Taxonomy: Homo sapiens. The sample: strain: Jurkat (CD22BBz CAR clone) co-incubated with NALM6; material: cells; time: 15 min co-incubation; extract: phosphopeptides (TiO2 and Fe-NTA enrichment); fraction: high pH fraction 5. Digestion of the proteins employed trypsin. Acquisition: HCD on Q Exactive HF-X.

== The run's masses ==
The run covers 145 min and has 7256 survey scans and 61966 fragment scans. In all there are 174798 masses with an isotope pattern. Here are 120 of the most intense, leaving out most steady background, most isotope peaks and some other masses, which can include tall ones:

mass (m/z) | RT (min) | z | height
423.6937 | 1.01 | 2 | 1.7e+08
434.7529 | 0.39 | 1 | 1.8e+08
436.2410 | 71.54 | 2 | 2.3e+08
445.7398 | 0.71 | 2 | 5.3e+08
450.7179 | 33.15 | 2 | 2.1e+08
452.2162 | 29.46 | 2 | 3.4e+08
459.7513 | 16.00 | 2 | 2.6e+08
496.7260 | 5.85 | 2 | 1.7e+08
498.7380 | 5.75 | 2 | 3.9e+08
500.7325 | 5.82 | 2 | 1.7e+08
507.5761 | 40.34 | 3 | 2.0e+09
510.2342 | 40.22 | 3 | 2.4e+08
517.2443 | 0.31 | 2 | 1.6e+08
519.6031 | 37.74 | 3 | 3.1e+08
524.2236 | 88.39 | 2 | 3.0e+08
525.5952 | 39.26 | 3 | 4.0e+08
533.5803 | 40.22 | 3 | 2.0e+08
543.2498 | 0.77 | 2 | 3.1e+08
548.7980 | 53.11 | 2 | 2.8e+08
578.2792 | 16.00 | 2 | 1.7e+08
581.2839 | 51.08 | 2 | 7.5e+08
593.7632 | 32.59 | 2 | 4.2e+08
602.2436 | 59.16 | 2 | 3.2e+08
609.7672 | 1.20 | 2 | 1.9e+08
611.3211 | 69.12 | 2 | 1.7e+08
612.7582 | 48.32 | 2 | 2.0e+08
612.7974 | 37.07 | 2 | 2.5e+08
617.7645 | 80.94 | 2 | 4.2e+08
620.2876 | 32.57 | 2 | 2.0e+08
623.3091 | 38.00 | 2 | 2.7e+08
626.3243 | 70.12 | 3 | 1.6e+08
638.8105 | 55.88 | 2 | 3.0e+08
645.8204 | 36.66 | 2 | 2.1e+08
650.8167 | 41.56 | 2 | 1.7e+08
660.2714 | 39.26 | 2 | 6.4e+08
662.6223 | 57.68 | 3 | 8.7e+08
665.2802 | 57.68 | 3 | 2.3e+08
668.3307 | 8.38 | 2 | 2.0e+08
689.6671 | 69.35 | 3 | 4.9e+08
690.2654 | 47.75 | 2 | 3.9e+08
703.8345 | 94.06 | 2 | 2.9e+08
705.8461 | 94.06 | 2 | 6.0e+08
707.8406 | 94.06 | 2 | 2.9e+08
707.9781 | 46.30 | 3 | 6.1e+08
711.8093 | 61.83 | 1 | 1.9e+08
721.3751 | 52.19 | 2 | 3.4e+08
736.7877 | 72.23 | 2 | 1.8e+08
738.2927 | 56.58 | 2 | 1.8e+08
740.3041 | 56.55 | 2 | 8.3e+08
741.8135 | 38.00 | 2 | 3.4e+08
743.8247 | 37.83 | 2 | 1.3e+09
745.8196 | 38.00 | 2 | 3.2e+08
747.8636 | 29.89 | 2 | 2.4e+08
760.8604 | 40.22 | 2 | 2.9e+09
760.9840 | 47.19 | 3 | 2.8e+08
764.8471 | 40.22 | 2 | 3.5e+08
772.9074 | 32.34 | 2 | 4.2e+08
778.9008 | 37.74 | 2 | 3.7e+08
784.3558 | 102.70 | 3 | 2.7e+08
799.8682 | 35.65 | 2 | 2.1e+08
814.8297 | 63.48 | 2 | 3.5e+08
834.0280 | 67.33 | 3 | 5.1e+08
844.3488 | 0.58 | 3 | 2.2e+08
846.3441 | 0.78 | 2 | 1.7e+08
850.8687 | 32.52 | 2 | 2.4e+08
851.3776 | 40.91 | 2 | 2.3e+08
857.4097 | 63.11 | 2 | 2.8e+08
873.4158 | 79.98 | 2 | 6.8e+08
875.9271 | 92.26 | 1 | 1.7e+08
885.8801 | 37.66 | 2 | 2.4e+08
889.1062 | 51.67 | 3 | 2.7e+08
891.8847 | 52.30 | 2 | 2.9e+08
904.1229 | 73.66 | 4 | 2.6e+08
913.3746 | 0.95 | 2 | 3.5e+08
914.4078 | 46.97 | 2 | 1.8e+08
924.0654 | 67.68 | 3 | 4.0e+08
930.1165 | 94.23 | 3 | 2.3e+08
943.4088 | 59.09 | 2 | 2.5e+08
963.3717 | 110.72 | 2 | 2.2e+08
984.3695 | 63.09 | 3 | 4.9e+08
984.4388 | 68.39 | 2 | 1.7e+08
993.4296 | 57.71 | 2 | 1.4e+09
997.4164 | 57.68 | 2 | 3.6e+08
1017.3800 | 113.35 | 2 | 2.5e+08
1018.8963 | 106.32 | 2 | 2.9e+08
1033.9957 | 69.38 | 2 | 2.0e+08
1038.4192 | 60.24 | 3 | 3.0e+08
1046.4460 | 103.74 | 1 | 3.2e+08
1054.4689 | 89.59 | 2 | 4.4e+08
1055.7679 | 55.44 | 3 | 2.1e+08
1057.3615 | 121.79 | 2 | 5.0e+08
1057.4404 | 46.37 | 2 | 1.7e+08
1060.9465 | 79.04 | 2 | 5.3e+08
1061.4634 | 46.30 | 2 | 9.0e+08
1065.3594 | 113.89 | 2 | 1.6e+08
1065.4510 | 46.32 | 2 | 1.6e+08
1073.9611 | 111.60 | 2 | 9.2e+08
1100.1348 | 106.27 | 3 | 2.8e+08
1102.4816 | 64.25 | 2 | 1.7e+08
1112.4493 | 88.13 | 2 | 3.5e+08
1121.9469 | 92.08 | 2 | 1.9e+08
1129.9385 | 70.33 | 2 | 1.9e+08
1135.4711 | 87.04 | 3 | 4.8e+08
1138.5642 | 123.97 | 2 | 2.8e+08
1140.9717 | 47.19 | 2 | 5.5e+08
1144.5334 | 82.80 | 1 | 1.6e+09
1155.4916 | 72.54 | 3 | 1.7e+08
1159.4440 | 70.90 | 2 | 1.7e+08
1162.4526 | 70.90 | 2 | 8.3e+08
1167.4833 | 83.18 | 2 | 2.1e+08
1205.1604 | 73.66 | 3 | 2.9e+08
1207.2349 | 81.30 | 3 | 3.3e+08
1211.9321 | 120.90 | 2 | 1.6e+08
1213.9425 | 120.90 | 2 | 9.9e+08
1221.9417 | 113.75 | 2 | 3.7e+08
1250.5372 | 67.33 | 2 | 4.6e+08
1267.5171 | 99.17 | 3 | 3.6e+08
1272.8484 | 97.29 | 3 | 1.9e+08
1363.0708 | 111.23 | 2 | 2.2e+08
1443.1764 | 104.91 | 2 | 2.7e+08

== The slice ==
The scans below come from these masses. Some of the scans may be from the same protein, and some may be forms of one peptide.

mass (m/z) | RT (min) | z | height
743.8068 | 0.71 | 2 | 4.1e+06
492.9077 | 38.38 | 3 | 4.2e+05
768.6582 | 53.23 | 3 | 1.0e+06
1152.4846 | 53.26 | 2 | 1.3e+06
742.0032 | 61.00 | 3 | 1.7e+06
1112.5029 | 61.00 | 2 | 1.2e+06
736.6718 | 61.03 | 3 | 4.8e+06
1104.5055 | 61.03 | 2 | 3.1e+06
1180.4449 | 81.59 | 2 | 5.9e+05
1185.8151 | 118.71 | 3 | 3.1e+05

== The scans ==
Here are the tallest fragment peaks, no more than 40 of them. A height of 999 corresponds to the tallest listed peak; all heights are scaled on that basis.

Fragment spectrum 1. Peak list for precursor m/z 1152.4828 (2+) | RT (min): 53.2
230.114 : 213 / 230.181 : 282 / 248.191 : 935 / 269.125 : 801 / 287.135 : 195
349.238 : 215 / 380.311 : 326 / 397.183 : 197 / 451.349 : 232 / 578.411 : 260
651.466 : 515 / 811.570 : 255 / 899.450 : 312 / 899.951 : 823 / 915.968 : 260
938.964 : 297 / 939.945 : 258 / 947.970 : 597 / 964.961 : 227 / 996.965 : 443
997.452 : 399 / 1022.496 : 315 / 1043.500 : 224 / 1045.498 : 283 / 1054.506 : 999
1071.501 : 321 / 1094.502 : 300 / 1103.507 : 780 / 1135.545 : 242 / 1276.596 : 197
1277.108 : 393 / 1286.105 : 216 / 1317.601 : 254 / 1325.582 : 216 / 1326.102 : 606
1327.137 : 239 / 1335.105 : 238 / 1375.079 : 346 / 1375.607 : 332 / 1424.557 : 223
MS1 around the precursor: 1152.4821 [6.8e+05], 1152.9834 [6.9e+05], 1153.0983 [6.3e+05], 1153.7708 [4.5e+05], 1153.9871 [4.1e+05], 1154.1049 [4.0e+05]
Marked peaks:
* 248.191 = y2
* 380.311 = y3
* 451.349 = y4
* 651.466 = y6
* 996.965 = y18^2
* 230.181 = y2-H2O
* 899.450 = y17-H3PO4^2
* 947.970 = y18-H3PO4^2
* 964.961 = y18-CH4SO^2
* 1103.507 = precursor-H3PO4^2
Possible identities:
  S(ph)GSPS(ph)DNSGAEEM(ox)EVSLAK(+4)PK(+4) (0.25)
  SGS(ph)PS(ph)DNSGAEEM(ox)EVSLAK(+4)PK(+4) (0.20)
  S(ph)GSPSDNS(ph)GAEEM(ox)EVSLAK(+4)PK(+4) (0.20)
  SGS(ph)PSDNS(ph)GAEEM(ox)EVSLAK(+4)PK(+4) (0.20)
  other (0.15)
These differ only in where the modification sits.
Source protein: RAC-alpha serine/threonine-protein kinase (AKT1, P31749)

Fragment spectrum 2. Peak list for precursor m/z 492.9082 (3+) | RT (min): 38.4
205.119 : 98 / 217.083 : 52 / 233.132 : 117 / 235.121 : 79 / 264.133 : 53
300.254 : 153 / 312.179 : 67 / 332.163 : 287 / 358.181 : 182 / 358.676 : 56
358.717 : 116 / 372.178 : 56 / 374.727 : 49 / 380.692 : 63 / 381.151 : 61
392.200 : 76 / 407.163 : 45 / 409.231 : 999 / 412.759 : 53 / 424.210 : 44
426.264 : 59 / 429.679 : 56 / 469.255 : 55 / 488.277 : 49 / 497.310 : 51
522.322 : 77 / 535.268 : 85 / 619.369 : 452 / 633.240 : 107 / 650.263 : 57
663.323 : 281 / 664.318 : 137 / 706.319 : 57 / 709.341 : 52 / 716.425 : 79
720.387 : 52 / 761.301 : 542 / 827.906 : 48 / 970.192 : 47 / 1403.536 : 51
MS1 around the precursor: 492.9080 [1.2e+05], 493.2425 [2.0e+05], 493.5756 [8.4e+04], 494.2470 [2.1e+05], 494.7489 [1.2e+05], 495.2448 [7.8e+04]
Marked peaks:
* 312.179 = y2
* 409.231 = y3
* 205.119 = y3^2
* 522.322 = y4
* 619.369 = y5
* 716.425 = y6
* 358.717 = y6^2
* 633.240 = b5
* 761.301 = b6
* 381.151 = b6^2
* 429.679 = b7^2
* 392.200 = y3-NH3
* 535.268 = b5-H3PO4
* 663.323 = b6-H3PO4
* 332.163 = b6-H3PO4^2
* 380.692 = b7-H3PO4^2
* 235.121 = PH internal
* 469.255 = PSRQ internal
Possible identities:
  (pyro)-QT(ph)PSRQPPLPHR (0.80)
  (pyro)-QTPS(ph)RQPPLPHR (0.20)
These differ only in where the modification sits.
Source protein: KH domain-containing, RNA-binding, signal transduction-associated protein 1 (KHDRBS1, Q07666)

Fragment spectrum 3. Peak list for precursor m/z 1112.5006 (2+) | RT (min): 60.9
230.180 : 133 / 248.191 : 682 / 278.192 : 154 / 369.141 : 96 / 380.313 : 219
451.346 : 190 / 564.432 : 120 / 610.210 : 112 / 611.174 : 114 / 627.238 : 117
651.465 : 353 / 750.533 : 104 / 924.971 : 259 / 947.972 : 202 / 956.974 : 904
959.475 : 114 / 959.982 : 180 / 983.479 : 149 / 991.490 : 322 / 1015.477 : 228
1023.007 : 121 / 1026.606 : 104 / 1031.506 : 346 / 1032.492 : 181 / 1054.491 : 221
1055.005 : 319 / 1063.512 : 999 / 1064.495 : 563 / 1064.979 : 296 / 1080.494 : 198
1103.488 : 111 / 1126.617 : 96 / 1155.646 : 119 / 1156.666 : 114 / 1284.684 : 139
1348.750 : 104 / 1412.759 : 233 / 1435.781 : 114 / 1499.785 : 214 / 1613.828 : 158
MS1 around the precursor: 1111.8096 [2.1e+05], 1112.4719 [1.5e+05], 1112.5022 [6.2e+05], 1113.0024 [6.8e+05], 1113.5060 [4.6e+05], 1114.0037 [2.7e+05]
Marked peaks:
* 248.191 = y2
* 380.313 = y3
* 451.346 = y4
* 564.432 = y5
* 651.465 = y6
* 750.533 = y7
* 1026.606 = y9
* 1155.646 = y10
* 1284.684 = y11
* 1412.759 = y13
* 1499.785 = y14
* 1613.828 = y15
* 956.974 = y18^2
* 611.174 = b6
* 230.180 = y2-H2O
* 1348.750 = y13-CH4SO
* 1435.781 = y14-CH4SO
* 924.971 = y18-CH4SO^2
* 947.972 = y18-H2O^2
* 991.490 = y19-H3PO4^2
* 627.238 = b7-H3PO4
* 1063.512 = precursor-H3PO4^2
* 1080.494 = precursor-CH4SO^2
* 1103.488 = precursor-H2O^2
Possible identities:
  SGS(ph)PSDNSGAEEM(ox)EVSLAK(+4)PK(+4) (0.90)
Source protein: RAC-alpha serine/threonine-protein kinase (AKT1, P31749)

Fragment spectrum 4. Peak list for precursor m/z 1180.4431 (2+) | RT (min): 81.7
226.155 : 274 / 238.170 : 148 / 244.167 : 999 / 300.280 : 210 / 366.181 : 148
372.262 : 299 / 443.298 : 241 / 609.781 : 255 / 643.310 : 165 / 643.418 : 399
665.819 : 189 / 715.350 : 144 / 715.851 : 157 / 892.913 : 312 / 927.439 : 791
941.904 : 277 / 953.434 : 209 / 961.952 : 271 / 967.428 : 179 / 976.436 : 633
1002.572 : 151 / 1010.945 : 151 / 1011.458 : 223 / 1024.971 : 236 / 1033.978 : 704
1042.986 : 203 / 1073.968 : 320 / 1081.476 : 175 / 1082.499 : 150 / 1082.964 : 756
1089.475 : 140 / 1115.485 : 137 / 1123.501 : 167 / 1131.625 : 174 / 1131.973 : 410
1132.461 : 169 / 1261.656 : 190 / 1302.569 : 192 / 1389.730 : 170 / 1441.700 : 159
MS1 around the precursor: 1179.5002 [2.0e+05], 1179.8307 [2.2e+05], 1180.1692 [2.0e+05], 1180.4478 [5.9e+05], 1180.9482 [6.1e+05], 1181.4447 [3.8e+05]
Marked peaks:
* 244.167 = y2
* 372.262 = y3
* 443.298 = y4
* 643.418 = y6
* 1002.572 = y9
* 1131.625 = y10
* 226.155 = y2-H2O
* 976.436 = y18-NH3^2
Possible identities:
  S(ph)GS(ph)PS(ph)DNSGAEEMEVSLAKPK (0.30)
  S(ph)GS(ph)PSDNS(ph)GAEEMEVSLAKPK (0.30)
  S(ph)GSPS(ph)DNS(ph)GAEEMEVSLAKPK (0.15)
  SGS(ph)PS(ph)DNS(ph)GAEEMEVSLAKPK (0.10)
  other (0.15)
These differ only in where the modification sits.
Source protein: RAC-alpha serine/threonine-protein kinase (AKT1, P31749)

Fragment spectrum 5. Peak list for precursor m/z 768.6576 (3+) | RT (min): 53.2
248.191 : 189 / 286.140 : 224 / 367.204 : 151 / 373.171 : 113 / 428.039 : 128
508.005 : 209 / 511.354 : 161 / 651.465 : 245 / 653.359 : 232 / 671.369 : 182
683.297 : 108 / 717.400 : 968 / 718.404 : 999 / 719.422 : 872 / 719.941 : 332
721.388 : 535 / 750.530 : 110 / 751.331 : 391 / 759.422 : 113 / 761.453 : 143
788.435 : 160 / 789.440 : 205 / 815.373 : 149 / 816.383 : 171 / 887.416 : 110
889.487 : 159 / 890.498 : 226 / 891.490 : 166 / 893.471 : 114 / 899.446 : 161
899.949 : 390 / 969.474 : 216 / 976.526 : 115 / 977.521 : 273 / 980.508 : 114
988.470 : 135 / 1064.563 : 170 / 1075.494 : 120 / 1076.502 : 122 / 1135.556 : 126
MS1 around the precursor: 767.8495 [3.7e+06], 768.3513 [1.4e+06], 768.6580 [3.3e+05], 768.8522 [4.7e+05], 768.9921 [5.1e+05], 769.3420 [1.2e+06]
Marked peaks:
* 248.191 = y2
* 651.465 = y6
* 750.530 = y7
* 899.446 = y17-H3PO4^2
Possible identities:
  SGS(ph)PSDNS(ph)GAEEM(ox)EVSLAK(+4)PK(+4) (0.20)
  SGS(ph)PS(ph)DNSGAEEM(ox)EVSLAK(+4)PK(+4) (0.15)
  S(ph)GSPS(ph)DNSGAEEM(ox)EVSLAK(+4)PK(+4) (0.10)
  S(ph)GSPSDNS(ph)GAEEM(ox)EVSLAK(+4)PK(+4) (0.10)
  other (0.45)
These differ only in where the modification sits.
Source protein: RAC-alpha serine/threonine-protein kinase (AKT1, P31749), if the peptide is right

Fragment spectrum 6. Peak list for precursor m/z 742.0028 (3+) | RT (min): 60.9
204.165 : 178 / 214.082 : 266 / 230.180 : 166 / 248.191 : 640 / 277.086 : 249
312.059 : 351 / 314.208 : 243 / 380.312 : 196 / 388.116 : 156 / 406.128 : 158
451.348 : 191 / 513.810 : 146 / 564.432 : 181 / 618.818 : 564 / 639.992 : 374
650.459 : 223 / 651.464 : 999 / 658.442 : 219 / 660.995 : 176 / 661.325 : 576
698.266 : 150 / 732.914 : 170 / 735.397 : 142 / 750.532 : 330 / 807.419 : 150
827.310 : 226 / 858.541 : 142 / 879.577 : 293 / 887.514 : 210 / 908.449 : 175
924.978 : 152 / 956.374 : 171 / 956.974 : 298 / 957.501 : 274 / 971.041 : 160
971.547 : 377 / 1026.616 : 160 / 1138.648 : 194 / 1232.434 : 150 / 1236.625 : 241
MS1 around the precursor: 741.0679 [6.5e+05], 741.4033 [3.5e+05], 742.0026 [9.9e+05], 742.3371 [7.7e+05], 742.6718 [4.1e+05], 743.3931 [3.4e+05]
Same neutral mass as scan 3, in a different charge state and at about the same time. The peaks in common include scan 3's y2, y3, y4, y5, y6, y7, y9 and y18^2.
Marked peaks:
* 248.191 = y2
* 380.312 = y3
* 451.348 = y4
* 564.432 = y5
* 651.464 = y6
* 750.532 = y7
* 879.577 = y8
* 1026.616 = y9
* 513.810 = y9^2
* 807.419 = y15^2
* 908.449 = y17^2
* 956.974 = y18^2
* 312.059 = b3
* 230.180 = y2-H2O
* 924.978 = y18-CH4SO^2
* 214.082 = b3-H3PO4
* 204.165 = AK(+4) internal
* 277.086 = EM(ox) internal
* 388.116 = EEM(ox)-H2O internal
* 406.128 = EEM(ox) internal
Possible identities:
  SGS(ph)PSDNSGAEEM(ox)EVSLAK(+4)PK(+4) (0.90)
  S(ph)GSPSDNSGAEEM(ox)EVSLAK(+4)PK(+4) (0.10)
These differ only in where the modification sits.
Source protein: RAC-alpha serine/threonine-protein kinase (AKT1, P31749)

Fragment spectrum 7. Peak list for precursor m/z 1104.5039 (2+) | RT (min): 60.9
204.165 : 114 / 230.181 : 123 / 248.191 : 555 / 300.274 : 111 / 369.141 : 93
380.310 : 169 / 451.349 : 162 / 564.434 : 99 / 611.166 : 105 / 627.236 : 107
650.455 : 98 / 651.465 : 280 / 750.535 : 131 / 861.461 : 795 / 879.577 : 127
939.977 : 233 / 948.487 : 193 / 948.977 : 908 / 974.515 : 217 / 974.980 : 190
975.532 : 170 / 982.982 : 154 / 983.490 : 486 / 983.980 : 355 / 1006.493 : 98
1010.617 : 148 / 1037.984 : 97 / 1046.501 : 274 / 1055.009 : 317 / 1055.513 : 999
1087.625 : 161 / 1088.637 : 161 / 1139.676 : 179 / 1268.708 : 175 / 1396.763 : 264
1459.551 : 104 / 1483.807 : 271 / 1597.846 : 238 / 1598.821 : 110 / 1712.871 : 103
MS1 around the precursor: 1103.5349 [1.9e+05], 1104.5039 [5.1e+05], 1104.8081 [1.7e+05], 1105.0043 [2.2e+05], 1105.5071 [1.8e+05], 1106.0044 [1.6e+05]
Against scan 6, the neutral mass is about 15.99 Da lighter. Recurring here: that scan's y2, y3, y4, y5, y6, y7 and y8. Moved by the same mass, divided by the ion's charge: scan 6's y9 to 1010.617, y18^2 to 948.977.
Marked peaks:
* 248.191 = y2
* 380.310 = y3
* 451.349 = y4
* 564.434 = y5
* 651.465 = y6
* 750.535 = y7
* 879.577 = y8
* 1010.617 = y9
* 1139.676 = y10
* 1268.708 = y11
* 1396.763 = y13
* 1483.807 = y14
* 1597.846 = y15
* 1712.871 = y16
* 948.977 = y18^2
* 611.166 = b6
* 230.181 = y2-H2O
* 939.977 = y18-H2O^2
* 983.490 = y19-H3PO4^2
* 627.236 = b7-H3PO4
* 1459.551 = b15-H3PO4
* 1055.513 = precursor-H3PO4^2
* 204.165 = AK(+4) internal
Possible identities:
  SGS(ph)PSDNSGAEEMEVSLAK(+4)PK(+4) (0.90)
Source protein: RAC-alpha serine/threonine-protein kinase (AKT1, P31749)

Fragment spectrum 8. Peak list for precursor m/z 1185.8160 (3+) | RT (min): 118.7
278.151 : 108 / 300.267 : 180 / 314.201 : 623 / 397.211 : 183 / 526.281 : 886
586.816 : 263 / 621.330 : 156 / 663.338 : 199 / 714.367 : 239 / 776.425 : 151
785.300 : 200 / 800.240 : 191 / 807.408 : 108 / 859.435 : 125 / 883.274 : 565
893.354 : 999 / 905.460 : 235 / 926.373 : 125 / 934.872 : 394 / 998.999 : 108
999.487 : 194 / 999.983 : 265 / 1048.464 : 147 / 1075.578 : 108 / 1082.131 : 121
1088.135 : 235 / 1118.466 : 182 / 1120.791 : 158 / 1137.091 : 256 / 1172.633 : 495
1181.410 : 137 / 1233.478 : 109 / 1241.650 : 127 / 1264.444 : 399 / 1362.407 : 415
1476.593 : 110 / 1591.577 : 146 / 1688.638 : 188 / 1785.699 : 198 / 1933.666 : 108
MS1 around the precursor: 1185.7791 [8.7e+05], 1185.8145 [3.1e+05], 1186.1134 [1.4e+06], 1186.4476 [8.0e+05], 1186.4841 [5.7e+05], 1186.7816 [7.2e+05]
Marked peaks:
* 397.211 = y3
* 1118.466 = y9
* 1233.478 = y10
* 1476.593 = y12
* 1591.577 = y13
* 1688.638 = y14
* 1785.699 = y15
* 893.354 = y15^2
* 934.872 = y16-H3PO4^2
Possible identities:
  YFDEEFTAQMITIT(ph)PPDQDDSMEC(cam)VDSER(+6) (0.60)
  YFDEEFT(ph)AQMITITPPDQDDSMEC(cam)VDSER(+6) (0.10)
  other (0.30)
These differ only in where the modification sits.
Source protein: RAC-alpha serine/threonine-protein kinase (AKT1, P31749), if the peptide is right

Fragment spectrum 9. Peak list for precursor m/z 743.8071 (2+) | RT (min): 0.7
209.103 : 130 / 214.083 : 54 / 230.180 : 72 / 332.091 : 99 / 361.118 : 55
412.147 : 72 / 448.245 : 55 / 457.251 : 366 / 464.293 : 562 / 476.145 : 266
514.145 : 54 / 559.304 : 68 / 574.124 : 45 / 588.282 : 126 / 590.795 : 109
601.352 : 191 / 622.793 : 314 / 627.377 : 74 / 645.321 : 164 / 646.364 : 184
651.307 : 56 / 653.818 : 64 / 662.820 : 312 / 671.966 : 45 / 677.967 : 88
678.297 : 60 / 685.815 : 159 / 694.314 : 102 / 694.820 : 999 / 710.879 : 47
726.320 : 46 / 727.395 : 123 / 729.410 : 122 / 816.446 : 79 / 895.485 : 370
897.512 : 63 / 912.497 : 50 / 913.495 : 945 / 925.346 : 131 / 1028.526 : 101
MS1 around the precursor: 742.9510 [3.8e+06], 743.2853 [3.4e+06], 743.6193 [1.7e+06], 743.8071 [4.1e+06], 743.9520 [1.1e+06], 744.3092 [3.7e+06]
Marked peaks:
* 464.293 = y4
* 601.352 = y5
* 729.410 = y7
* 816.446 = y8
* 913.495 = y9
* 457.251 = y9^2
* 1028.526 = y10
* 588.282 = y11^2
* 574.124 = b5
* 895.485 = y9-H2O
* 448.245 = y9-H2O^2
* 622.793 = y12-H3PO4^2
* 651.307 = y13-H3PO4^2
* 214.083 = b3-H3PO4
* 361.118 = b4-H3PO4
* 476.145 = b5-H3PO4
* 925.346 = b10-H3PO4
* 694.820 = precursor-H3PO4^2
* 209.103 = AH internal
Possible identities:
  SGS(ph)M(ox)DPSGAHPSVR(+6) (0.98)
Source protein: KH domain-containing, RNA-binding, signal transduction-associated protein 1 (KHDRBS1, Q07666)

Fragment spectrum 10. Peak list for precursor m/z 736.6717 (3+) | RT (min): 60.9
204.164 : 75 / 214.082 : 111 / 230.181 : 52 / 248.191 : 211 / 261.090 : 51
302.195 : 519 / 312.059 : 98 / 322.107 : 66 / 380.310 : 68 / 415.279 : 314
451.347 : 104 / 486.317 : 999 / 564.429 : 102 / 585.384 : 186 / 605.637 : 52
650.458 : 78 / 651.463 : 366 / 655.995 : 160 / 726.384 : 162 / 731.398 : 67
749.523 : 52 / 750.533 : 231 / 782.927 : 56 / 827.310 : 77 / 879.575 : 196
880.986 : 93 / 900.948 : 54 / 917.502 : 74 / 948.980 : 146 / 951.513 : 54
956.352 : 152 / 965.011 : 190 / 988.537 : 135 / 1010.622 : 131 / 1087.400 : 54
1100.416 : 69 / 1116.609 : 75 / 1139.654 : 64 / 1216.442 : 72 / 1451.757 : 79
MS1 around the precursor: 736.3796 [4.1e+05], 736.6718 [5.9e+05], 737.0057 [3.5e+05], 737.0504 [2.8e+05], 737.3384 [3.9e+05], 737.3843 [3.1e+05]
Same neutral mass as scan 7, in a different charge state and at about the same time. The peaks in common include scan 7's y4, y5, y6, y7, y8, y9, y10 and y18^2.
Marked peaks:
* 248.191 = y2
* 380.310 = y3
* 451.347 = y4
* 564.429 = y5
* 651.463 = y6
* 750.533 = y7
* 879.575 = y8
* 1010.622 = y9
* 1139.654 = y10
* 948.980 = y18^2
* 312.059 = b3
* 230.181 = y2-H2O
* 214.082 = b3-H3PO4
* 1100.416 = b12-H3PO4
Possible identities:
  SGS(ph)PSDNSGAEEMEVSLAK(+4)PK(+4) (0.85)
  S(ph)GSPSDNSGAEEMEVSLAK(+4)PK(+4) (0.15)
These differ only in where the modification sits.
Source protein: RAC-alpha serine/threonine-protein kinase (AKT1, P31749)

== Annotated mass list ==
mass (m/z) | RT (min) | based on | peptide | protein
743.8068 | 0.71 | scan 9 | SGS(ph)M(ox)DPSGAHPSVR(+6) | KHDRBS1
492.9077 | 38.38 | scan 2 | (pyro)-QT(ph)PSRQPPLPHR (site uncertain) | KHDRBS1
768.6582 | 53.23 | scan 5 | SGS(ph)PSDNS(ph)GAEEM(ox)EVSLAK(+4)PK(+4) (only a guess) | AKT1, if the peptide is right
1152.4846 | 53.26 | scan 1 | S(ph)GSPS(ph)DNSGAEEM(ox)EVSLAK(+4)PK(+4) (site uncertain) | AKT1
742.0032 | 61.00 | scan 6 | SGS(ph)PSDNSGAEEM(ox)EVSLAK(+4)PK(+4) (site uncertain) | AKT1
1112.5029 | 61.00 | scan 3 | SGS(ph)PSDNSGAEEM(ox)EVSLAK(+4)PK(+4) | AKT1
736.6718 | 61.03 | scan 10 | SGS(ph)PSDNSGAEEMEVSLAK(+4)PK(+4) (site uncertain) | AKT1
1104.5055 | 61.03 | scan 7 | SGS(ph)PSDNSGAEEMEVSLAK(+4)PK(+4) | AKT1
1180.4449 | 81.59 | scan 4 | S(ph)GS(ph)PS(ph)DNSGAEEMEVSLAKPK (site uncertain) | AKT1
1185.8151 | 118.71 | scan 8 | YFDEEFTAQMITIT(ph)PPDQDDSMEC(cam)VDSER(+6) (uncertain) | AKT1, if the peptide is right

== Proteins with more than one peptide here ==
- Scans 2 and 9: 2 peptides of KH domain-containing, RNA-binding, signal transduction-associated protein 1 (KHDRBS1, Q07666). These scans cover residues 18-43 of its 443 residues.